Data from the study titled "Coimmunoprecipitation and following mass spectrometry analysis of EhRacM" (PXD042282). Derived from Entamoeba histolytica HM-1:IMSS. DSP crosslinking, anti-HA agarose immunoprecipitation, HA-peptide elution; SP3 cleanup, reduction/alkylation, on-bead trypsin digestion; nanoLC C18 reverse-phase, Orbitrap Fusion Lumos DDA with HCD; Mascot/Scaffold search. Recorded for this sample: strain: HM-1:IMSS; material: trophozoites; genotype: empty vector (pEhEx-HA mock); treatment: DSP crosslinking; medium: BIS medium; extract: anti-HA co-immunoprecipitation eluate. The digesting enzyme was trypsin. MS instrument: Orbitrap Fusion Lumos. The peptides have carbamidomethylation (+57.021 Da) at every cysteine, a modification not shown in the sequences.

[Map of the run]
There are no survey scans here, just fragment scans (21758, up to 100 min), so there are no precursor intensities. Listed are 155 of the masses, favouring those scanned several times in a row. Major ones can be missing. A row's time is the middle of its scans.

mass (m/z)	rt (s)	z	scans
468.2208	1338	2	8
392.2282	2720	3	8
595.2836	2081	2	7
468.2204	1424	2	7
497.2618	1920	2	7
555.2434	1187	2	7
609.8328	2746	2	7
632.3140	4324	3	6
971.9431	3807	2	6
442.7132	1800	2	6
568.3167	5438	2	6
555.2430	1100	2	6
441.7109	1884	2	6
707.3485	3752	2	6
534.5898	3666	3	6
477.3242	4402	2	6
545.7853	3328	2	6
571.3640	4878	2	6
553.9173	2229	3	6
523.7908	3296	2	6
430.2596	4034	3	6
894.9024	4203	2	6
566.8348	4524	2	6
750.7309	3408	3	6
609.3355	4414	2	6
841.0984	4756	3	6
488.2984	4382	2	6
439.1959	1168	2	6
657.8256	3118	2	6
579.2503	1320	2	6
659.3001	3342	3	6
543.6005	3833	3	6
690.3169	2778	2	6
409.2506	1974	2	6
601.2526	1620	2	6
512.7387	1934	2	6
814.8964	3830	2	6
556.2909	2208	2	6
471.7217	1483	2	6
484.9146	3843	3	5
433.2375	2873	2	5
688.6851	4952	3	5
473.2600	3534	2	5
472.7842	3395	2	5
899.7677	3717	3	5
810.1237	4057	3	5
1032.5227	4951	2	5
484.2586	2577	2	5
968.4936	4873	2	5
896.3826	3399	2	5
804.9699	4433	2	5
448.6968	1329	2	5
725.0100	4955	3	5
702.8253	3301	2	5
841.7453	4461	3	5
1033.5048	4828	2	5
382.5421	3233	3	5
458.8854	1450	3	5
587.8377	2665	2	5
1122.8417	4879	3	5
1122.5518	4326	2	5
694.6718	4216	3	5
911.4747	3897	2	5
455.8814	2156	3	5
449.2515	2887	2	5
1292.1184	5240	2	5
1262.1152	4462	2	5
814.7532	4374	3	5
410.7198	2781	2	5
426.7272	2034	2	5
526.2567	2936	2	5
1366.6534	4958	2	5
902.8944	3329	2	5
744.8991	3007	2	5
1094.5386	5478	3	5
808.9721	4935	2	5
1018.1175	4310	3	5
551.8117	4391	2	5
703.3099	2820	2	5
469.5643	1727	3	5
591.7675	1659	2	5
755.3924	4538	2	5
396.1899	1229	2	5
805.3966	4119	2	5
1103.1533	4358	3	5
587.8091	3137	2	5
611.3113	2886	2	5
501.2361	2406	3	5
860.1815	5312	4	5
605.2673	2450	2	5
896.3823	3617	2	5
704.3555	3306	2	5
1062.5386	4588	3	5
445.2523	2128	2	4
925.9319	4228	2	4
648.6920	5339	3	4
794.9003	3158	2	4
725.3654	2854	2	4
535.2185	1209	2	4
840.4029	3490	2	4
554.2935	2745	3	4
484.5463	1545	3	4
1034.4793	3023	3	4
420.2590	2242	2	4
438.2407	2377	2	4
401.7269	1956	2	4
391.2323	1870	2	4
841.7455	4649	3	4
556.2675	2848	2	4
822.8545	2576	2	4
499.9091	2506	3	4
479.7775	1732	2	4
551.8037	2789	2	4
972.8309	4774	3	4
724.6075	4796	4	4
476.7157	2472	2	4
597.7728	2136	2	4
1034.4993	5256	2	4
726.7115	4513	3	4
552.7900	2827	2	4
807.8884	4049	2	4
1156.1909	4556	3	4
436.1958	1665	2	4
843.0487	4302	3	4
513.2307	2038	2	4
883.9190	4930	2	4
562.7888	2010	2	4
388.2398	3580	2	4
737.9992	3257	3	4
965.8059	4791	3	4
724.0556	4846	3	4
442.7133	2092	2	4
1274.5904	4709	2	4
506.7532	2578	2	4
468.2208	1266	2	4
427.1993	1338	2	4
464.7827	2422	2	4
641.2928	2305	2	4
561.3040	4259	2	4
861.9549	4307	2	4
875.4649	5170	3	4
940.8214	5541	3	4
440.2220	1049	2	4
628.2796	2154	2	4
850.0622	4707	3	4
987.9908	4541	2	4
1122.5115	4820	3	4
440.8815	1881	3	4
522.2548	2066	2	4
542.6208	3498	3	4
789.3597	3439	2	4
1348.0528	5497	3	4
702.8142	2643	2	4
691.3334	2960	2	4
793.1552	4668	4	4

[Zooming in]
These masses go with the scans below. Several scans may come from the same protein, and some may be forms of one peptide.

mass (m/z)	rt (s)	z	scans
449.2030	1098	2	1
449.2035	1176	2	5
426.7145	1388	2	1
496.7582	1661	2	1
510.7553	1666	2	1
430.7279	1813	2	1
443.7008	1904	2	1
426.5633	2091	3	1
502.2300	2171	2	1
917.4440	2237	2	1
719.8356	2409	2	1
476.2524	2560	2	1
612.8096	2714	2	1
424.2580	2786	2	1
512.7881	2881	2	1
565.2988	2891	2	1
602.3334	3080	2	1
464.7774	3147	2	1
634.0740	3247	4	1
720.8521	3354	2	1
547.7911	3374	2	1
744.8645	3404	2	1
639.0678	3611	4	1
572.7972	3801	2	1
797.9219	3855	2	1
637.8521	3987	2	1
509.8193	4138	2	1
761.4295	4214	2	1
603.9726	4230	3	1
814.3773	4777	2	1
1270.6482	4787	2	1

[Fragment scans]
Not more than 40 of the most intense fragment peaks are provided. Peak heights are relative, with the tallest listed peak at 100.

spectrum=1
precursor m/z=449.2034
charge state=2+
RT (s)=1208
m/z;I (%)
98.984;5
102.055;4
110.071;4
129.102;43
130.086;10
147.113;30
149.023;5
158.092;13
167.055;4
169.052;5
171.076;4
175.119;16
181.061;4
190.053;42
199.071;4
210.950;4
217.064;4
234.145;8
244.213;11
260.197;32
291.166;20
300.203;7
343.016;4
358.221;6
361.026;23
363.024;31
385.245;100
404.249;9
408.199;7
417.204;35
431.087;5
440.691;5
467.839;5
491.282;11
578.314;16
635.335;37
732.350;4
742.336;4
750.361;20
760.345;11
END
Call: TGETTM[Oxidation]NK (35%); or none of these (65%)
From: a variant or close relative of Serine-threonine-isoleucine rich protein, putative (EHI_012330, C4LTM6), if the peptide is right
Peak annotations:
| m/z | ion |
|---|---|
| 147.11 | y1 |
| 408.20 | y3 |
| 129.10 | y1-H2O |
| 130.09 | y1-NH3 |
| 732.35 | y7-CH4SO |
| 417.20 | p-CH4SO++ |
| 440.69 | p-NH3++ |
| 102.06 | imm(E) |

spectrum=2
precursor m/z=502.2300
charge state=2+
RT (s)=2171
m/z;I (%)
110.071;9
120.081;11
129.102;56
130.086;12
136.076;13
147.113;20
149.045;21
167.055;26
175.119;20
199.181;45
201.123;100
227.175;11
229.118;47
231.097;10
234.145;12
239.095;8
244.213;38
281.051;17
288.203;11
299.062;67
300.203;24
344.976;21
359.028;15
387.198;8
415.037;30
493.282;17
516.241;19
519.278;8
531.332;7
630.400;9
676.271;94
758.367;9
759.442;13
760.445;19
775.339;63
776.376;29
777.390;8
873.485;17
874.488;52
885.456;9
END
Call: DIVCPEDR (98%)
From: Serine-threonine-isoleucine rich protein, putative (EHI_012330, C4LTM6)
Peak annotations:
| m/z | ion |
|---|---|
| 175.12 | y1 |
| 516.24 | y4 |
| 676.27 | y5 |
| 775.34 | y6 |
| 229.12 | b2 |
| 201.12 | a2 |

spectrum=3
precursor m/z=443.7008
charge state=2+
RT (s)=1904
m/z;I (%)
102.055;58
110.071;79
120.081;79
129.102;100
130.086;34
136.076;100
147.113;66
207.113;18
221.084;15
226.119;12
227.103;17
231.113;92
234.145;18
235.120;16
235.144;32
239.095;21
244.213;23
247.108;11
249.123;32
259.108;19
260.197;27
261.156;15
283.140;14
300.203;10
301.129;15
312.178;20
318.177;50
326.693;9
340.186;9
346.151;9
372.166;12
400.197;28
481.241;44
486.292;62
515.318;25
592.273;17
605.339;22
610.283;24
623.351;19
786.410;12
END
Call: EFEYGNK (99%)
From: Serine-threonine-isoleucine rich protein, putative (EHI_012330, C4LTM6)
Peak annotations:
| m/z | ion |
|---|---|
| 147.11 | y1 |
| 261.16 | y2 |
| 318.18 | y3 |
| 481.24 | y4 |
| 610.28 | y5 |
| 129.10 | y1-H2O |
| 130.09 | y1-NH3 |
| 592.27 | y5-H2O |
| 259.11 | b2-H2O |
| 102.06 | a1 |
| 249.12 | a2 |
| 120.08 | imm(F) |
| 136.08 | imm(Y) |

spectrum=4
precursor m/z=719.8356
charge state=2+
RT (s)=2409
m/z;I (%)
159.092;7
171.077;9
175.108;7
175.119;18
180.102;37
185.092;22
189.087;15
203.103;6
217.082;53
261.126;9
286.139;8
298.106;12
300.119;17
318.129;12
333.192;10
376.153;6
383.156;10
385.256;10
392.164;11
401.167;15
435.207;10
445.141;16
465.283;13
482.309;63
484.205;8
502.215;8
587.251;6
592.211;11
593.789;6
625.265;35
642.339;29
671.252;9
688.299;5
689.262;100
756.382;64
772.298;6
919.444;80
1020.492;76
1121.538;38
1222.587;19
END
Call: TDTTTYNCPPIR (99%)
From: Serine-threonine-isoleucine rich protein, putative (EHI_012330, C4LTM6)
Peak annotations:
| m/z | ion |
|---|---|
| 175.12 | y1 |
| 385.26 | y3 |
| 482.31 | y4 |
| 642.34 | y5 |
| 756.38 | y6 |
| 919.44 | y7 |
| 1020.49 | y8 |
| 1121.54 | y9 |
| 1222.59 | y10 |
| 217.08 | b2 |
| 318.13 | b3 |
| 465.28 | y4-NH3 |
| 300.12 | b3-H2O |
| 401.17 | b4-H2O |
| 502.22 | b5-H2O |
| 189.09 | a2 |
| 175.11 | int(TT-CO) |
| 185.09 | int(TT-H2O) |
| 203.10 | int(TT) |

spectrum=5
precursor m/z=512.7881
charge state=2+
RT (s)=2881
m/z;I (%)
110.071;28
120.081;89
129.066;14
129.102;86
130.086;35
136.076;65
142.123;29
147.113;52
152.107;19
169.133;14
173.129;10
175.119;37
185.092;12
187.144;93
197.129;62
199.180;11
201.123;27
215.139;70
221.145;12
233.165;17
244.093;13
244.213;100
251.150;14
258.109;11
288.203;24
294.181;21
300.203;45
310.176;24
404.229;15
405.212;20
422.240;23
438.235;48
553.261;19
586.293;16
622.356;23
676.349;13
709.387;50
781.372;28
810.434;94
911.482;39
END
Call: LTTSSIQFK (99%)
From: Serine-threonine-isoleucine rich protein, putative (EHI_012330, C4LTM6)
Peak annotations:
| m/z | ion |
|---|---|
| 147.11 | y1 |
| 294.18 | y2 |
| 422.24 | y3 |
| 622.36 | y5 |
| 709.39 | y6 |
| 810.43 | y7 |
| 911.48 | y8 |
| 215.14 | b2 |
| 129.10 | y1-H2O |
| 130.09 | y1-NH3 |
| 404.23 | y3-H2O |
| 405.21 | y3-NH3 |
| 197.13 | b2-H2O |
| 187.14 | a2 |
| 173.13 | int(SI-CO) |
| 201.12 | int(SI) |
| 120.08 | imm(F) |

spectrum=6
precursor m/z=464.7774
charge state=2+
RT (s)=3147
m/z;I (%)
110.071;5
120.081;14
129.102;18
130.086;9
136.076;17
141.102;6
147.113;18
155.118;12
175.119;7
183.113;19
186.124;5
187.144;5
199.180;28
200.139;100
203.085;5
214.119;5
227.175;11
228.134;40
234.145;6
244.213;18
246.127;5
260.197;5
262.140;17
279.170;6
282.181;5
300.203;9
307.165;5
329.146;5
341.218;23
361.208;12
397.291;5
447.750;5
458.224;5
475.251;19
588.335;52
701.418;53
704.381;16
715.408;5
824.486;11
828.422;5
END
Call: NLILNVDK (99%)
From: Serine-threonine-isoleucine rich protein, putative (EHI_012330, C4LTM6)
Peak annotations:
| m/z | ion |
|---|---|
| 147.11 | y1 |
| 262.14 | y2 |
| 361.21 | y3 |
| 475.25 | y4 |
| 588.34 | y5 |
| 701.42 | y6 |
| 228.13 | b2 |
| 341.22 | b3 |
| 129.10 | y1-H2O |
| 130.09 | y1-NH3 |
| 458.22 | y4-NH3 |
| 200.14 | a2 |
| 186.12 | int(NV-CO) |
| 199.18 | int(LI-CO) |
| 214.12 | int(NV) |
| 227.18 | int(LI) |
| 329.15 | int(NVD) |

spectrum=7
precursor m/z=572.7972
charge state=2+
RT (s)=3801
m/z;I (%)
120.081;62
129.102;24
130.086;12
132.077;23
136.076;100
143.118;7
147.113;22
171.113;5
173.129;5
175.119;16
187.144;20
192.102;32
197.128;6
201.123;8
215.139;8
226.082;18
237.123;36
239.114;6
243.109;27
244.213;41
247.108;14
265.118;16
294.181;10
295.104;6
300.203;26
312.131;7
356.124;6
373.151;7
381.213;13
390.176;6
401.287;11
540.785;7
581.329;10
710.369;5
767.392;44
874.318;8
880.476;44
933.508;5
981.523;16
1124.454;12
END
Call: YTLGESLSFK (99%)
From: Serine-threonine-isoleucine rich protein, putative (EHI_012330, C4LTM6)
Peak annotations:
| m/z | ion |
|---|---|
| 147.11 | y1 |
| 294.18 | y2 |
| 381.21 | y3 |
| 581.33 | y5 |
| 710.37 | y6 |
| 767.39 | y7 |
| 880.48 | y8 |
| 981.52 | y9 |
| 265.12 | b2 |
| 129.10 | y1-H2O |
| 130.09 | y1-NH3 |
| 247.11 | b2-H2O |
| 237.12 | a2 |
| 143.12 | int(LG-CO) |
| 171.11 | int(LG) |
| 173.13 | int(SL-CO) |
| 187.14 | int(TL-CO) |
| 197.13 | int(TL-H2O) |
| 201.12 | int(SL) |
| 215.14 | int(TL) |
| 120.08 | imm(F) |
| 136.08 | imm(Y) |

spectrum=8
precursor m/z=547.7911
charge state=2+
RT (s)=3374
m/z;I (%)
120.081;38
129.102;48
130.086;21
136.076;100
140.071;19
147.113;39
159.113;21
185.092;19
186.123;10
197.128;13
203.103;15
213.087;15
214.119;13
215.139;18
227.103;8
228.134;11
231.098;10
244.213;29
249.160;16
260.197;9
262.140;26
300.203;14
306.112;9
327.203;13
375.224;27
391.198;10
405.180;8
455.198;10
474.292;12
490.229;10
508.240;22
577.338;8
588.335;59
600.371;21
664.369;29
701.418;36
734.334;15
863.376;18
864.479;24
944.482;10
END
Call: ETYINVLDK (99%)
From: Serine-threonine-isoleucine rich protein, putative (EHI_012330, C4LTM6)
Peak annotations:
| m/z | ion |
|---|---|
| 147.11 | y1 |
| 262.14 | y2 |
| 375.22 | y3 |
| 474.29 | y4 |
| 588.34 | y5 |
| 701.42 | y6 |
| 864.48 | y7 |
| 231.10 | b2 |
| 129.10 | y1-H2O |
| 130.09 | y1-NH3 |
| 213.09 | b2-H2O |
| 203.10 | a2 |
| 186.12 | int(NV-CO) |
| 214.12 | int(NV) |
| 228.13 | int(IN) |
| 327.20 | int(INV) |
| 391.20 | int(YIN) |
| 136.08 | imm(Y) |

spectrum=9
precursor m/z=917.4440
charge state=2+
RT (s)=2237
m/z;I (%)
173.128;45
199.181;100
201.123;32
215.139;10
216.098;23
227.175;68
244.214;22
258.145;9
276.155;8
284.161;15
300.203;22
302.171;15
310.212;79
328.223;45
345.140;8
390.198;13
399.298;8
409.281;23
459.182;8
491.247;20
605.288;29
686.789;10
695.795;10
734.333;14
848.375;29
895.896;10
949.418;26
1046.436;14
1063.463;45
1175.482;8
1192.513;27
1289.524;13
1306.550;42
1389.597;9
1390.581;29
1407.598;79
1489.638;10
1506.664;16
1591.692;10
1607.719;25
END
Call: LITVTNENTNENTNEK (99%)
From: Serine-threonine-isoleucine rich protein, putative (EHI_012330, C4LTM6)
Peak annotations:
| m/z | ion |
|---|---|
| 276.16 | y2 |
| 390.20 | y3 |
| 491.25 | y4 |
| 605.29 | y5 |
| 734.33 | y6 |
| 848.38 | y7 |
| 949.42 | y8 |
| 1063.46 | y9 |
| 1192.51 | y10 |
| 1306.55 | y11 |
| 1407.60 | y12 |
| 1506.66 | y13 |
| 1607.72 | y14 |
| 227.18 | b2 |
| 328.22 | b3 |
| 258.15 | y2-H2O |
| 1046.44 | y9-NH3 |
| 1175.48 | y10-NH3 |
| 1289.52 | y11-NH3 |
| 1389.60 | y12-H2O |
| 1390.58 | y12-NH3 |
| 695.80 | y12-NH3++ |
| 1489.64 | y13-NH3 |
| 310.21 | b3-H2O |
| 409.28 | b4-H2O |
| 199.18 | a2 |
| 173.13 | int(TV-CO) |
| 201.12 | int(TV) |
| 215.14 | int(IT) |
| 216.10 | int(TN) |
| 284.16 | int(TVT-H2O) |
| 302.17 | int(TVT) |
| 345.14 | int(TNE) |
| 459.18 | int(TNEN) |

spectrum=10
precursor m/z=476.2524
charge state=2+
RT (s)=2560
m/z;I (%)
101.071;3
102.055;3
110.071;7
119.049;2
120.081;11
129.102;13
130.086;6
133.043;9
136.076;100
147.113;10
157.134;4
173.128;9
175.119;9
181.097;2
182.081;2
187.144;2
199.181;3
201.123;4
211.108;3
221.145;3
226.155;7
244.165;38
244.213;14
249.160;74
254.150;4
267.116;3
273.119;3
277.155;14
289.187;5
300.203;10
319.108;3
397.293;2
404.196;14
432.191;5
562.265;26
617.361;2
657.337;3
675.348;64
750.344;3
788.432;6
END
Call: YILSACPK (99%)
From: Serine-threonine-isoleucine rich protein, putative (EHI_012330, C4LTM6)
Peak annotations:
| m/z | ion |
|---|---|
| 147.11 | y1 |
| 244.17 | y2 |
| 404.20 | y3 |
| 562.27 | y5 |
| 675.35 | y6 |
| 788.43 | y7 |
| 277.16 | b2 |
| 129.10 | y1-H2O |
| 130.09 | y1-NH3 |
| 226.16 | y2-H2O |
| 657.34 | y6-H2O |
| 249.16 | a2 |
| 173.13 | int(LS-CO) |
| 201.12 | int(LS) |
| 319.11 | int(SAC) |
| 432.19 | int(LSAC) |
| 133.04 | imm(C(cam)) |
| 136.08 | imm(Y) |

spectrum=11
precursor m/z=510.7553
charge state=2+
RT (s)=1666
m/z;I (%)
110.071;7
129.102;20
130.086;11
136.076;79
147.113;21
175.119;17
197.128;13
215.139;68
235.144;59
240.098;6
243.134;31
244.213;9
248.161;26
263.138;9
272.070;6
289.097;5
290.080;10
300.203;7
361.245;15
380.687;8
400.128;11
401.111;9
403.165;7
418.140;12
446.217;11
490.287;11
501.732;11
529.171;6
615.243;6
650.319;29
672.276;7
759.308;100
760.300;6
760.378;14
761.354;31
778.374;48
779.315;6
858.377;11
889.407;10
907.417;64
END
Call: IEQCEITK (99%)
From: Serine-threonine-isoleucine rich protein, putative (EHI_012330, C4LTM6)
Peak annotations:
| m/z | ion |
|---|---|
| 147.11 | y1 |
| 248.16 | y2 |
| 361.25 | y3 |
| 490.29 | y4 |
| 650.32 | y5 |
| 778.37 | y6 |
| 907.42 | y7 |
| 243.13 | b2 |
| 129.10 | y1-H2O |
| 130.09 | y1-NH3 |
| 761.35 | y6-NH3 |
| 380.69 | y6-H2O++ |
| 889.41 | y7-H2O |
| 215.14 | a2 |
| 272.07 | int(CE-H2O) |
| 289.10 | int(QC) |
| 290.08 | int(CE) |
| 400.13 | int(EQC-H2O) |
| 403.17 | int(CEI) |
| 418.14 | int(EQC) |

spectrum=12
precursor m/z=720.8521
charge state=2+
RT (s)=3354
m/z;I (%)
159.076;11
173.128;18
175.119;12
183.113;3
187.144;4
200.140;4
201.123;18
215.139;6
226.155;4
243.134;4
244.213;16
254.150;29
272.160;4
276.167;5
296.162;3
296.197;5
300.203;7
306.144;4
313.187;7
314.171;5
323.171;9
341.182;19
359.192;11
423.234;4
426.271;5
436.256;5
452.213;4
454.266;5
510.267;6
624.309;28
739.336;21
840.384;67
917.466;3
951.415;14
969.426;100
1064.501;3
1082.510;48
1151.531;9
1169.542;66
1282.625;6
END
Call: GTLSLETDNSFTR (99%)
From: Serine-threonine-isoleucine rich protein, putative (EHI_012330, C4LTM6)
Peak annotations:
| m/z | ion |
|---|---|
| 175.12 | y1 |
| 276.17 | y2 |
| 423.23 | y3 |
| 510.27 | y4 |
| 624.31 | y5 |
| 739.34 | y6 |
| 840.38 | y7 |
| 969.43 | y8 |
| 1082.51 | y9 |
| 1169.54 | y10 |
| 1282.63 | y11 |
| 159.08 | b2 |
| 272.16 | b3 |
| 359.19 | b4 |
| 951.42 | y8-H2O |
| 1064.50 | y9-H2O |
| 1151.53 | y10-H2O |
| 254.15 | b3-H2O |
| 341.18 | b4-H2O |
| 454.27 | b5-H2O |
| 173.13 | int(LS-CO) |
| 183.11 | int(LS-H2O) |
| 187.14 | int(TL-CO) |
| 201.12 | int(LS) |
| 215.14 | int(TL) |
| 243.13 | int(LE) |

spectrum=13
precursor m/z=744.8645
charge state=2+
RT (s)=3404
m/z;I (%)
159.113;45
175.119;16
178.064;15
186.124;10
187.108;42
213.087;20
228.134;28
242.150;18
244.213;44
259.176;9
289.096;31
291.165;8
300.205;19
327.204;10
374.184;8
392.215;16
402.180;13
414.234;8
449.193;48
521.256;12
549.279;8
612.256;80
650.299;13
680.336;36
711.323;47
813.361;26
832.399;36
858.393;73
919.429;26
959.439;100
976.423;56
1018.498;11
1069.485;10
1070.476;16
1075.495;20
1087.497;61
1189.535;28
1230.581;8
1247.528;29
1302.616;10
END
Call: SVINVYYEETGSK (99%)
From: Serine-threonine-isoleucine rich protein, putative (EHI_012330, C4LTM6)
Peak annotations:
| m/z | ion |
|---|---|
| 291.17 | y3 |
| 392.22 | y4 |
| 521.26 | y5 |
| 650.30 | y6 |
| 813.36 | y7 |
| 976.42 | y8 |
| 1075.50 | y9 |
| 1189.54 | y10 |
| 1302.62 | y11 |
| 187.11 | b2 |
| 414.23 | b4 |
| 159.11 | a2 |
| 327.20 | int(VIN) |

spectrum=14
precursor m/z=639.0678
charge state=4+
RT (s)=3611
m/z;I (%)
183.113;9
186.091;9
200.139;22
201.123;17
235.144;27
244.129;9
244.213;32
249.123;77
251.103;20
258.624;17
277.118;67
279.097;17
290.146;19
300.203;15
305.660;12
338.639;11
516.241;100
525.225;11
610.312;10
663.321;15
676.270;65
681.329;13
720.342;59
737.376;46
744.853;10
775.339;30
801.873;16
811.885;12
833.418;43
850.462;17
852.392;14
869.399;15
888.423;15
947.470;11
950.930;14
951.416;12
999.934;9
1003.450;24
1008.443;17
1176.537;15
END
Compared with scan 2, the neutral mass is about 1549.80 Da heavier. The peaks in common include that scan's y4, y5 and y6.
Call: VACHGIVLTNLEDKDIVCPEDR (99%)
From: Serine-threonine-isoleucine rich protein, putative (EHI_012330, C4LTM6)
Peak annotations:
| m/z | ion |
|---|---|
| 290.15 | y2 |
| 516.24 | y4 |
| 258.62 | y4++ |
| 676.27 | y5 |
| 338.64 | y5++ |
| 775.34 | y6 |
| 888.42 | y7 |
| 1003.45 | y8 |
| 744.85 | y12++ |
| 801.87 | y13++ |
| 852.39 | y14++ |
| 525.23 | b5 |
| 737.38 | b7 |
| 850.46 | b8 |
| 833.42 | b15++ |
| 244.13 | int(DK) |
Apparently also in the isolation window: FEVYDYDNFGKNDNLGSTHYR (4+, m/z 639.29): b2 277.12, y5 663.32, y6 720.34, y8 947.47, y10 1176.54

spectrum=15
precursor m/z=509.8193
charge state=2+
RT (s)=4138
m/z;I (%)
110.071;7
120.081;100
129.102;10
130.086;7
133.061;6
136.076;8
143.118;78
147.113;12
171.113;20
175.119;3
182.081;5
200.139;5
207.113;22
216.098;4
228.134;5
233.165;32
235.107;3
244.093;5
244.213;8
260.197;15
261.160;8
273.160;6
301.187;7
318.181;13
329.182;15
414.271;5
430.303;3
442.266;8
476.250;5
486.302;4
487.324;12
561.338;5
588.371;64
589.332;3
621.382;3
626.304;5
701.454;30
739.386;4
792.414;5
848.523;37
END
Call: GIFITGGIIK (99%)
From: Serine-threonine-isoleucine rich protein, putative (EHI_012330, C4LTM6)
Peak annotations:
| m/z | ion |
|---|---|
| 147.11 | y1 |
| 260.20 | y2 |
| 430.30 | y4 |
| 487.32 | y5 |
| 588.37 | y6 |
| 701.45 | y7 |
| 848.52 | y8 |
| 171.11 | b2 |
| 318.18 | b3 |
| 589.33 | b6 |
| 129.10 | y1-H2O |
| 130.09 | y1-NH3 |
| 143.12 | a2 |
| 561.34 | a6 |
| 216.10 | int(TGG) |
| 228.13 | int(GGI) |
| 233.17 | int(IF-CO) |
| 261.16 | int(IF) |
| 329.18 | int(ITGG) |
| 120.08 | imm(F) |

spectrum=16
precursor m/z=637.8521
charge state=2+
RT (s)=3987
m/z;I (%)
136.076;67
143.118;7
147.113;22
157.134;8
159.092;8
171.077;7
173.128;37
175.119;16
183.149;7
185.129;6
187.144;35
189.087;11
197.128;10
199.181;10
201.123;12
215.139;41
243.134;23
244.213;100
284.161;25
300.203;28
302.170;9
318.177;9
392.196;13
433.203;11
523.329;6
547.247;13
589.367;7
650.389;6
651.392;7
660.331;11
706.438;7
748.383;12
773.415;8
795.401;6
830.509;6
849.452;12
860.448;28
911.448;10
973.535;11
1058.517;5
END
Call: STLLSIINN[Deamidated]GNK (95%)
From: Serine-threonine-isoleucine rich protein, putative (EHI_012330, C4LTM6)
Peak annotations:
| m/z | ion |
|---|---|
| 147.11 | y1 |
| 318.18 | y3 |
| 433.20 | y4 |
| 547.25 | y5 |
| 660.33 | y6 |
| 773.42 | y7 |
| 860.45 | y8 |
| 973.54 | y9 |
| 189.09 | b2 |
| 302.17 | b3 |
| 171.08 | b2-H2O |
| 284.16 | b3-H2O |

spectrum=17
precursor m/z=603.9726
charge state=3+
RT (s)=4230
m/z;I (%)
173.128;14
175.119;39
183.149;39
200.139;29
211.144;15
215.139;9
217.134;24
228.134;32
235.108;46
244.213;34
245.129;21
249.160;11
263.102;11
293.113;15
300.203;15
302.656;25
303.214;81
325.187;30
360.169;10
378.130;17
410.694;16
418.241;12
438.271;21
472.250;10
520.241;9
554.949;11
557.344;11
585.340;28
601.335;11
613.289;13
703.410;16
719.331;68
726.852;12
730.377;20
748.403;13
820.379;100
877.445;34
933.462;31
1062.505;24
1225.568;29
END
Call: FPINIYEITDGEDKR (99%)
From: Serine-threonine-isoleucine rich protein, putative (EHI_012330, C4LTM6)
Peak annotations:
| m/z | ion |
|---|---|
| 175.12 | y1 |
| 303.21 | y2 |
| 418.24 | y3 |
| 302.66 | y5++ |
| 719.33 | y6 |
| 360.17 | y6++ |
| 820.38 | y7 |
| 410.69 | y7++ |
| 933.46 | y8 |
| 1062.51 | y9 |
| 1225.57 | y10 |
| 613.29 | y10++ |
| 726.85 | y12++ |
| 554.95 | y14+++ |
| 245.13 | b2 |
| 472.25 | b4 |
| 585.34 | b5 |
| 748.40 | b6 |
| 877.45 | b7 |
| 217.13 | a2 |
| 557.34 | a5 |
| 183.15 | int(PI-CO) |
| 200.14 | int(IN-CO) |
| 211.14 | int(PI) |
| 215.14 | int(IT) |
| 228.13 | int(IN) |
| 293.11 | int(YE) |
| 325.19 | int(PIN) |
| 438.27 | int(PINI) |
| 520.24 | int(NIYE) |
| 601.34 | int(PINIY) |
| 730.38 | int(PINIYE) |

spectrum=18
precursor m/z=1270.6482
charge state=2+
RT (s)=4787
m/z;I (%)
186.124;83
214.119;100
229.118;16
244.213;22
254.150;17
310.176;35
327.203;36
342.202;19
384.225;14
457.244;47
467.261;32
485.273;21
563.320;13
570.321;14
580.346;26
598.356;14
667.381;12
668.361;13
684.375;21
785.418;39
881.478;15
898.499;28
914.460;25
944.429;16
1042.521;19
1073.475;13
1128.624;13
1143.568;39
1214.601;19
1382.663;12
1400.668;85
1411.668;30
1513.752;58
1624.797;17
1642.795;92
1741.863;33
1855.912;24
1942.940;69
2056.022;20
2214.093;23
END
Call: NVIGTLSNVEIEGATQETNIFYK (99%)
From: Serine-threonine-isoleucine rich protein, putative (EHI_012330, C4LTM6)
Peak annotations:
| m/z | ion |
|---|---|
| 310.18 | y2 |
| 457.24 | y3 |
| 684.38 | y5 |
| 785.42 | y6 |
| 914.46 | y7 |
| 1042.52 | y8 |
| 1143.57 | y9 |
| 1214.60 | y10 |
| 1400.67 | y12 |
| 1513.75 | y13 |
| 1642.80 | y14 |
| 1741.86 | y15 |
| 1855.91 | y16 |
| 1942.94 | y17 |
| 2056.02 | y18 |
| 2214.09 | y20 |
| 214.12 | b2 |
| 327.20 | b3 |
| 384.23 | b4 |
| 485.27 | b5 |
| 598.36 | b6 |
| 898.50 | b9 |
| 1382.66 | y12-H2O |
| 1624.80 | y14-H2O |
| 467.26 | b5-H2O |
| 580.35 | b6-H2O |
| 667.38 | b7-H2O |
| 668.36 | b7-NH3 |
| 881.48 | b9-NH3 |
| 186.12 | a2 |
| 229.12 | int(VE) |
| 342.20 | int(VEI) |

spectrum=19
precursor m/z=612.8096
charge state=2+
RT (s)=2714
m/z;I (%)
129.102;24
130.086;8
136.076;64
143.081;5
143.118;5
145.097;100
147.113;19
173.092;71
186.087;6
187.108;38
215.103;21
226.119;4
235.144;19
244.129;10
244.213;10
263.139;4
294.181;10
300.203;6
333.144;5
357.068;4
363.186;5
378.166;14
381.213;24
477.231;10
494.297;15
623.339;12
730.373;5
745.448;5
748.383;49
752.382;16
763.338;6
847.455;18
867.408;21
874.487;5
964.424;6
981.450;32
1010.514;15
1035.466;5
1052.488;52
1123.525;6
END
Call: DVYVGTINTDK (99%)
From: Serine-threonine-isoleucine rich protein, putative (EHI_012330, C4LTM6)
Peak annotations:
| m/z | ion |
|---|---|
| 147.11 | y1 |
| 363.19 | y3 |
| 847.46 | y8 |
| 1010.51 | y9 |
| 215.10 | b2 |
| 378.17 | b3 |
| 477.23 | b4 |
| 748.38 | b7 |
| 129.10 | y1-H2O |
| 130.09 | y1-NH3 |
| 244.13 | y2-H2O |
| 730.37 | b7-H2O |
| 187.11 | a2 |
| 136.08 | imm(Y) |

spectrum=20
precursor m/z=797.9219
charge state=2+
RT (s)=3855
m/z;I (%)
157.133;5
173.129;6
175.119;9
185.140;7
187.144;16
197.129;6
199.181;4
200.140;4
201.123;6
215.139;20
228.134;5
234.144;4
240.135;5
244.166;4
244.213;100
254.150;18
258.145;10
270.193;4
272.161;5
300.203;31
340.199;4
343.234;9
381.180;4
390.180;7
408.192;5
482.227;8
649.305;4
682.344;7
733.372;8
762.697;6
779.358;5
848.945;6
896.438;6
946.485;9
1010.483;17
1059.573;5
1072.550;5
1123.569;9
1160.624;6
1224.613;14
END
Call: ITGVTLNVDSITM[Oxidation]SK (99%)
From: Serine-threonine-isoleucine rich protein, putative (EHI_012330, C4LTM6)
Peak annotations:
| m/z | ion |
|---|---|
| 234.14 | y2 |
| 381.18 | y3 |
| 482.23 | y4 |
| 682.34 | y6 |
| 896.44 | y8 |
| 1010.48 | y9 |
| 1123.57 | y10 |
| 1224.61 | y11 |
| 215.14 | b2 |
| 272.16 | b3 |
| 733.37 | y7-CH4SO |
| 779.36 | y7-H2O |
| 390.18 | y7-H2O++ |
| 946.49 | y9-CH4SO |
| 1059.57 | y10-CH4SO |
| 197.13 | b2-H2O |
| 254.15 | b3-H2O |
| 187.14 | a2 |
| 244.17 | a3 |
| 240.14 | int(TGV-H2O) |
| 258.15 | int(TGV) |

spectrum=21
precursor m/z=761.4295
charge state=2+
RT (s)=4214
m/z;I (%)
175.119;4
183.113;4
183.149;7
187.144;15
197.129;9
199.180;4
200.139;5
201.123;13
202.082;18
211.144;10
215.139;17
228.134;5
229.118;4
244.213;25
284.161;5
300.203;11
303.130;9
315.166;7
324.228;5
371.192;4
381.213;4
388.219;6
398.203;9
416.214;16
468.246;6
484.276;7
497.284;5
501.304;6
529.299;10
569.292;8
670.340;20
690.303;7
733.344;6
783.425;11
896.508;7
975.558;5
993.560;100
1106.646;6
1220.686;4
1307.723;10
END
Call: LTSNLPLITTSSFK (99%)
From: Serine-threonine-isoleucine rich protein, putative (EHI_012330, C4LTM6)
Peak annotations:
| m/z | ion |
|---|---|
| 381.21 | y3 |
| 468.25 | y4 |
| 569.29 | y5 |
| 670.34 | y6 |
| 783.43 | y7 |
| 896.51 | y8 |
| 993.56 | y9 |
| 497.28 | y9++ |
| 1106.65 | y10 |
| 1220.69 | y11 |
| 1307.72 | y12 |
| 215.14 | b2 |
| 416.21 | b4 |
| 529.30 | b5 |
| 975.56 | y9-H2O |
| 197.13 | b2-H2O |
| 284.16 | b3-H2O |
| 398.20 | b4-H2O |
| 187.14 | a2 |
| 388.22 | a4 |
| 501.30 | a5 |
| 183.15 | int(LP-CO) |
| 200.14 | int(NL-CO) |
| 202.08 | int(SN) |
| 211.14 | int(LP) |
| 228.13 | int(NL) |
| 303.13 | int(TSN) |
| 315.17 | int(SNL) |
| 324.23 | int(LPL) |

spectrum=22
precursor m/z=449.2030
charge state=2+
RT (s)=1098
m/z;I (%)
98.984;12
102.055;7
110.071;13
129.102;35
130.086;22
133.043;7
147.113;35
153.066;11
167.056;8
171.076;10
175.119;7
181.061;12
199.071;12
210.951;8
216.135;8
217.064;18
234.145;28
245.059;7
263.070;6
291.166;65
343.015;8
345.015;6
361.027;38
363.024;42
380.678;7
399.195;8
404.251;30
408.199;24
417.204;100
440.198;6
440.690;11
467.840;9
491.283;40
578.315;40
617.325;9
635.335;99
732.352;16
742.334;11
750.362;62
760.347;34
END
Call: TGETTM[Oxidation]NK (25%); or none of these (75%)
From: a variant or close relative of Serine-threonine-isoleucine rich protein, putative (EHI_012330, C4LTM6), if the peptide is right
Peak annotations:
| m/z | ion |
|---|---|
| 147.11 | y1 |
| 408.20 | y3 |
| 129.10 | y1-H2O |
| 130.09 | y1-NH3 |
| 732.35 | y7-CH4SO |
| 417.20 | p-CH4SO++ |
| 440.20 | p-H2O++ |
| 440.69 | p-NH3++ |
| 102.06 | imm(E) |

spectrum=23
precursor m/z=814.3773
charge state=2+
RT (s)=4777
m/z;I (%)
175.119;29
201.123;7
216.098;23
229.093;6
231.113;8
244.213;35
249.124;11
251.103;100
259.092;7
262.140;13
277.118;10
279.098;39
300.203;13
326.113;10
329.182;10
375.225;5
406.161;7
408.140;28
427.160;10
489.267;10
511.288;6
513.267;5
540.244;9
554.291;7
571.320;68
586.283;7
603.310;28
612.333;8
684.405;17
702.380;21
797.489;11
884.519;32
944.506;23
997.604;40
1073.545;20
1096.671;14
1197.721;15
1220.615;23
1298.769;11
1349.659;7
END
Call: DYEFEELVNNIDK (99%)
From: Transcriptional coactivator, putative (EHI_192520, C4M1H2)
Peak annotations:
| m/z | ion |
|---|---|
| 262.14 | y2 |
| 375.23 | y3 |
| 489.27 | y4 |
| 603.31 | y5 |
| 702.38 | y6 |
| 944.51 | y8 |
| 1073.55 | y9 |
| 1220.62 | y10 |
| 1349.66 | y11 |
| 279.10 | b2 |
| 408.14 | b3 |
| 586.28 | y5-NH3 |
| 251.10 | a2 |
| 229.09 | int(NN) |
| 249.12 | int(EF-CO) |
| 259.09 | int(EE) |
| 277.12 | int(EF) |
| 406.16 | int(EFE) |
Apparently also in the isolation window: TNLTTVISLLPPTTR (2+, m/z 813.98): y1 175.12, b2 216.10, b3 329.18, y5 571.32, y6 684.41, y7 797.49, y8 884.52, y9 997.60, y10 1096.67, y11 1197.72, y12 1298.77

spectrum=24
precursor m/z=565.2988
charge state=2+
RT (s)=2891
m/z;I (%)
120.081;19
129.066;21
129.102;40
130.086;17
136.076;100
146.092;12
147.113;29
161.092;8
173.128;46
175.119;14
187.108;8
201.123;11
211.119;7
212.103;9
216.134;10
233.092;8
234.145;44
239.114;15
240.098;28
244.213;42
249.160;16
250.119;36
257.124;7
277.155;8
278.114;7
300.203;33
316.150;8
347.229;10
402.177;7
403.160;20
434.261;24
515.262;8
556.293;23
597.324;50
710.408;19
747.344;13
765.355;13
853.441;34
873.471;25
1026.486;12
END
Call: QQYIYSISK (99%)
From: Serine-threonine-isoleucine rich protein, putative (EHI_012330, C4LTM6)
Peak annotations:
| m/z | ion |
|---|---|
| 147.11 | y1 |
| 234.15 | y2 |
| 347.23 | y3 |
| 434.26 | y4 |
| 597.32 | y5 |
| 710.41 | y6 |
| 873.47 | y7 |
| 257.12 | b2 |
| 129.10 | y1-H2O |
| 130.09 | y1-NH3 |
| 216.13 | y2-H2O |
| 239.11 | b2-H2O |
| 240.10 | b2-NH3 |
| 402.18 | b3-H2O |
| 403.16 | b3-NH3 |
| 515.26 | b4-H2O |
| 765.36 | b6-H2O |
| 556.29 | p-H2O++ |
| 173.13 | int(SI-CO) |
| 201.12 | int(SI) |
| 249.16 | int(YI-CO) |
| 277.16 | int(YI) |
| 136.08 | imm(Y) |

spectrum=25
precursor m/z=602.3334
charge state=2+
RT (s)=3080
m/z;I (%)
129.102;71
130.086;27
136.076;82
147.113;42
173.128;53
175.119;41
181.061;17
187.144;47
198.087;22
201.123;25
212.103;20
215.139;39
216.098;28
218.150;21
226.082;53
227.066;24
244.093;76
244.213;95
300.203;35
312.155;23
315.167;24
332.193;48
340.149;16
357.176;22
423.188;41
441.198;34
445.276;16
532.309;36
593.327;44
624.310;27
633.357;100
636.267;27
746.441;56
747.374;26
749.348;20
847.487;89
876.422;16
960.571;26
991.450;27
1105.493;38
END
Call: QDITLTSINAK (99%)
From: Serine-threonine-isoleucine rich protein, putative (EHI_012330, C4LTM6)
Peak annotations:
| m/z | ion |
|---|---|
| 147.11 | y1 |
| 218.15 | y2 |
| 332.19 | y3 |
| 445.28 | y4 |
| 532.31 | y5 |
| 633.36 | y6 |
| 746.44 | y7 |
| 847.49 | y8 |
| 960.57 | y9 |
| 244.09 | b2 |
| 357.18 | b3 |
| 129.10 | y1-H2O |
| 130.09 | y1-NH3 |
| 201.12 | y2-NH3 |
| 315.17 | y3-NH3 |
| 226.08 | b2-H2O |
| 227.07 | b2-NH3 |
| 340.15 | b3-NH3 |
| 441.20 | b4-NH3 |
| 216.10 | a2 |
| 593.33 | p-H2O++ |
| 187.14 | int(IT-CO) |
| 215.14 | int(IT) |

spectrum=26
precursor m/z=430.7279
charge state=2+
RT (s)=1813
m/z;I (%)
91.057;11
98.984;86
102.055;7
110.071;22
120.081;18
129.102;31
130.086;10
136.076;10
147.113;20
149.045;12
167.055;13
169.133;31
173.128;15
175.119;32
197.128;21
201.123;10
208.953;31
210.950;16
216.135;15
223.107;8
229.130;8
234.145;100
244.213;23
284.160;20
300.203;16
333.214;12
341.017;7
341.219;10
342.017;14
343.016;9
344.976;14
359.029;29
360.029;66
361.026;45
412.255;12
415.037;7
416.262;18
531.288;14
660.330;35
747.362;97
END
Call: ISEDQIR (99%)
From: Serine-threonine-isoleucine rich protein, putative (EHI_012330, C4LTM6)
Peak annotations:
| m/z | ion |
|---|---|
| 175.12 | y1 |
| 416.26 | y3 |
| 531.29 | y4 |
| 660.33 | y5 |
| 747.36 | y6 |
| 201.12 | b2 |
| 173.13 | a2 |
| 102.06 | imm(E) |

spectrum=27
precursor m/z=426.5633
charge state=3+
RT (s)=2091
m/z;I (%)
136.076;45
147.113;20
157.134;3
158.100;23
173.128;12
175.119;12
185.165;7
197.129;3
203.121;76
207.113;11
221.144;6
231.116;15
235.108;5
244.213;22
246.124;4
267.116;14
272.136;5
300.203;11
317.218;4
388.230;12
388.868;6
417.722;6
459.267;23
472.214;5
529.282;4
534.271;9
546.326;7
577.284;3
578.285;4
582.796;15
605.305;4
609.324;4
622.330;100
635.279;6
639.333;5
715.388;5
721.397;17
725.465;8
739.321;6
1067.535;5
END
Call: LPSNEKYEGLK (99%)
From: Serine-threonine-isoleucine rich protein, putative (EHI_012330, C4LTM6)
Peak annotations:
| m/z | ion |
|---|---|
| 147.11 | y1 |
| 317.22 | y3 |
| 609.32 | y5 |
| 1067.54 | y9 |
| 534.27 | y9++ |
| 582.80 | y10++ |
| 388.87 | y10+++ |
| 136.08 | imm(Y) |
Apparently also in the isolation window: MVYAVNR (2+, m/z 426.72): y1 175.12, b2 231.12, y3 388.23, y4 459.27, y5 622.33, y6 721.40

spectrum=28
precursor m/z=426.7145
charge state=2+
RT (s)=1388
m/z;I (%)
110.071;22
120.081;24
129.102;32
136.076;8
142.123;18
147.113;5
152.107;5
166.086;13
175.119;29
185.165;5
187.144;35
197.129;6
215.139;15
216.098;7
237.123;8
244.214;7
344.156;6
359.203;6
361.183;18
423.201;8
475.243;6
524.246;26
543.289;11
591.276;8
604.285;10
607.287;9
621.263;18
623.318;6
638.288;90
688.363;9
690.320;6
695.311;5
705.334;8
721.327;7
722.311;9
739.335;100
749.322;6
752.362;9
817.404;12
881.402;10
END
Call: ITNYGER (99%)
From: Serine-threonine-isoleucine rich protein, putative (EHI_012330, C4LTM6)
Peak annotations:
| m/z | ion |
|---|---|
| 175.12 | y1 |
| 361.18 | y3 |
| 524.25 | y4 |
| 638.29 | y5 |
| 739.34 | y6 |
| 215.14 | b2 |
| 344.16 | y3-NH3 |
| 621.26 | y5-NH3 |
| 721.33 | y6-H2O |
| 722.31 | y6-NH3 |
| 197.13 | b2-H2O |
| 187.14 | a2 |
| 216.10 | int(TN) |
| 136.08 | imm(Y) |
Apparently also in the isolation window: VGDKEESIM[Oxidation]TR (3+, m/z 427.54): y3 423.20, y5 623.32, y6 752.36, y7 881.40

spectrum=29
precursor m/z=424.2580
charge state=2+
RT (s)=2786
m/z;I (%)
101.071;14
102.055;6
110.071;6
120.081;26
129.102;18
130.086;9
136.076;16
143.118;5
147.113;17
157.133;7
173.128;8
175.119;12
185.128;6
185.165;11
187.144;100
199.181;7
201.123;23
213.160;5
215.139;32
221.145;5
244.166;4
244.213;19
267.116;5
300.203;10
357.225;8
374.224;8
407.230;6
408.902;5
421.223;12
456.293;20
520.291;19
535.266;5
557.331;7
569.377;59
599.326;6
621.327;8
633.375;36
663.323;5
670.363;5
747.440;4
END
Call: TLLVVM[Oxidation]R (99%)
From: Serine-threonine-isoleucine rich protein, putative (EHI_012330, C4LTM6)
Peak annotations:
| m/z | ion |
|---|---|
| 175.12 | y1 |
| 421.22 | y3 |
| 520.29 | y4 |
| 633.38 | y5 |
| 215.14 | b2 |
| 357.23 | y3-CH4SO |
| 456.29 | y4-CH4SO |
| 569.38 | y5-CH4SO |
| 187.14 | a2 |

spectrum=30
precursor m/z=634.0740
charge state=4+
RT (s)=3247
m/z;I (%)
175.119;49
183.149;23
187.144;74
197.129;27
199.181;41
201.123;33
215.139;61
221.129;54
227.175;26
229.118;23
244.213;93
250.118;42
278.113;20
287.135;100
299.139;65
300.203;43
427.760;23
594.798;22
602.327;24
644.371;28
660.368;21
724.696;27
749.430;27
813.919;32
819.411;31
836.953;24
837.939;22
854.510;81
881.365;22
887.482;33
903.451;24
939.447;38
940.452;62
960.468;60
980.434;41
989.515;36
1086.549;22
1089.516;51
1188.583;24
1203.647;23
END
Call: ITFSESNKPLVEVEGNEEVKER (90%)
From: Serine-threonine-isoleucine rich protein, putative (EHI_012330, C4LTM6)
Peak annotations:
| m/z | ion |
|---|---|
| 175.12 | y1 |
| 660.37 | y5 |
| 903.45 | y7 |
| 960.47 | y8 |
| 1089.52 | y9 |
| 1188.58 | y10 |
| 594.80 | y10++ |
| 813.92 | y14++ |
| 1086.55 | y19++ |
| 724.70 | y19+++ |
| 215.14 | b2 |
| 287.14 | y2-NH3 |
| 197.13 | b2-H2O |
| 187.14 | a2 |

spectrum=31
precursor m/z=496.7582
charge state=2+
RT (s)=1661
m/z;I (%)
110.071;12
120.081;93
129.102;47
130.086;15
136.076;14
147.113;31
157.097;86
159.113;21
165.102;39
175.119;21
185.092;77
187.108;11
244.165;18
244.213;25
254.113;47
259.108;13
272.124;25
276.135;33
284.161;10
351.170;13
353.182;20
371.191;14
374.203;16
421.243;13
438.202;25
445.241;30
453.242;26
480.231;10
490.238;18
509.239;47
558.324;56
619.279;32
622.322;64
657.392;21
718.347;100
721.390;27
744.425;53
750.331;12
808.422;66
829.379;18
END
Call: SPSVIASGM[Oxidation]K (99%)
From: Serine-threonine-isoleucine rich protein, putative (EHI_012330, C4LTM6)
Peak annotations:
| m/z | ion |
|---|---|
| 147.11 | y1 |
| 351.17 | y3 |
| 438.20 | y4 |
| 509.24 | y5 |
| 622.32 | y6 |
| 721.39 | y7 |
| 808.42 | y8 |
| 453.24 | y9++ |
| 185.09 | b2 |
| 272.12 | b3 |
| 371.19 | b4 |
| 129.10 | y1-H2O |
| 130.09 | y1-NH3 |
| 374.20 | y4-CH4SO |
| 445.24 | y5-CH4SO |
| 558.32 | y6-CH4SO |
| 657.39 | y7-CH4SO |
| 744.43 | y8-CH4SO |
| 421.24 | y9-CH4SO++ |
| 254.11 | b3-H2O |
| 353.18 | b4-H2O |
| 157.10 | a2 |
| 159.11 | int(SV-CO) |
| 187.11 | int(SV) |
| 284.16 | int(PSV) |

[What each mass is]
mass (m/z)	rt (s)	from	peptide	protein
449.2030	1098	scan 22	TGETTM[Oxidation]NK (only a guess)	a variant or close relative of Serine-threonine-isoleucine rich protein, putative (C4LTM6), if the peptide is right
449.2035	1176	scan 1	TGETTM[Oxidation]NK (only a guess)	a variant or close relative of Serine-threonine-isoleucine rich protein, putative (C4LTM6), if the peptide is right
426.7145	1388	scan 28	ITNYGER	Serine-threonine-isoleucine rich protein, putative (C4LTM6)
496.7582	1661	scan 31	SPSVIASGM[Oxidation]K	Serine-threonine-isoleucine rich protein, putative (C4LTM6)
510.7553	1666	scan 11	IEQCEITK	Serine-threonine-isoleucine rich protein, putative (C4LTM6)
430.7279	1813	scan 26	ISEDQIR	Serine-threonine-isoleucine rich protein, putative (C4LTM6)
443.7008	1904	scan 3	EFEYGNK	Serine-threonine-isoleucine rich protein, putative (C4LTM6)
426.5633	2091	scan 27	LPSNEKYEGLK	Serine-threonine-isoleucine rich protein, putative (C4LTM6)
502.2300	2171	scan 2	DIVCPEDR	Serine-threonine-isoleucine rich protein, putative (C4LTM6)
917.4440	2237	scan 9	LITVTNENTNENTNEK	Serine-threonine-isoleucine rich protein, putative (C4LTM6)
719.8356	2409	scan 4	TDTTTYNCPPIR	Serine-threonine-isoleucine rich protein, putative (C4LTM6)
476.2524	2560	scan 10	YILSACPK	Serine-threonine-isoleucine rich protein, putative (C4LTM6)
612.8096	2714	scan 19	DVYVGTINTDK	Serine-threonine-isoleucine rich protein, putative (C4LTM6)
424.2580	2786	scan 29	TLLVVM[Oxidation]R	Serine-threonine-isoleucine rich protein, putative (C4LTM6)
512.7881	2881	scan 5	LTTSSIQFK	Serine-threonine-isoleucine rich protein, putative (C4LTM6)
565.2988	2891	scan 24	QQYIYSISK	Serine-threonine-isoleucine rich protein, putative (C4LTM6)
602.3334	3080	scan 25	QDITLTSINAK	Serine-threonine-isoleucine rich protein, putative (C4LTM6)
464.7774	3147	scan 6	NLILNVDK	Serine-threonine-isoleucine rich protein, putative (C4LTM6)
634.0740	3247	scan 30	ITFSESNKPLVEVEGNEEVKER	Serine-threonine-isoleucine rich protein, putative (C4LTM6)
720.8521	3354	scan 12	GTLSLETDNSFTR	Serine-threonine-isoleucine rich protein, putative (C4LTM6)
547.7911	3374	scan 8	ETYINVLDK	Serine-threonine-isoleucine rich protein, putative (C4LTM6)
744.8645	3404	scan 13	SVINVYYEETGSK	Serine-threonine-isoleucine rich protein, putative (C4LTM6)
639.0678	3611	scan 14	VACHGIVLTNLEDKDIVCPEDR	Serine-threonine-isoleucine rich protein, putative (C4LTM6)
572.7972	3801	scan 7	YTLGESLSFK	Serine-threonine-isoleucine rich protein, putative (C4LTM6)
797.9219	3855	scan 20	ITGVTLNVDSITM[Oxidation]SK	Serine-threonine-isoleucine rich protein, putative (C4LTM6)
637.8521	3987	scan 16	STLLSIINN[Deamidated]GNK	Serine-threonine-isoleucine rich protein, putative (C4LTM6)
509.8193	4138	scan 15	GIFITGGIIK	Serine-threonine-isoleucine rich protein, putative (C4LTM6)
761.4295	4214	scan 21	LTSNLPLITTSSFK	Serine-threonine-isoleucine rich protein, putative (C4LTM6)
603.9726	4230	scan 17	FPINIYEITDGEDKR	Serine-threonine-isoleucine rich protein, putative (C4LTM6)
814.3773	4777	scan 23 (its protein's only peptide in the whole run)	DYEFEELVNNIDK	Transcriptional coactivator, putative (C4M1H2) (rests on one peptide)
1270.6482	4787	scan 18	NVIGTLSNVEIEGATQETNIFYK	Serine-threonine-isoleucine rich protein, putative (C4LTM6)

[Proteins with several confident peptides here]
- Scans 2, 3, 4, 5, 6, 7, 8, 9, 10, 11, 12, 13, 14, 15, 16, 17, 18, 19, 20, 21, 24, 25, 26, 27, 28, 29, 30 and 31: 28 peptides of Serine-threonine-isoleucine rich protein, putative (EHI_012330, C4LTM6). These scans cover residues 331-340, 644-657, 675-681, 684-699, 712-723, 876-883, 1071-1080, 1361-1371, 1462-1484, 1494-1501, 1599-1609, 1650-1658, 1751-1759, 1841-1849, 1982-1993, 2042-2048, 2071-2085, 2088-2115, 2130-2161, 2255-2262, 2314-2331, 2482-2501 and 2535-2556 of its 2627 residues. Scans 1 and 22 may belong here too.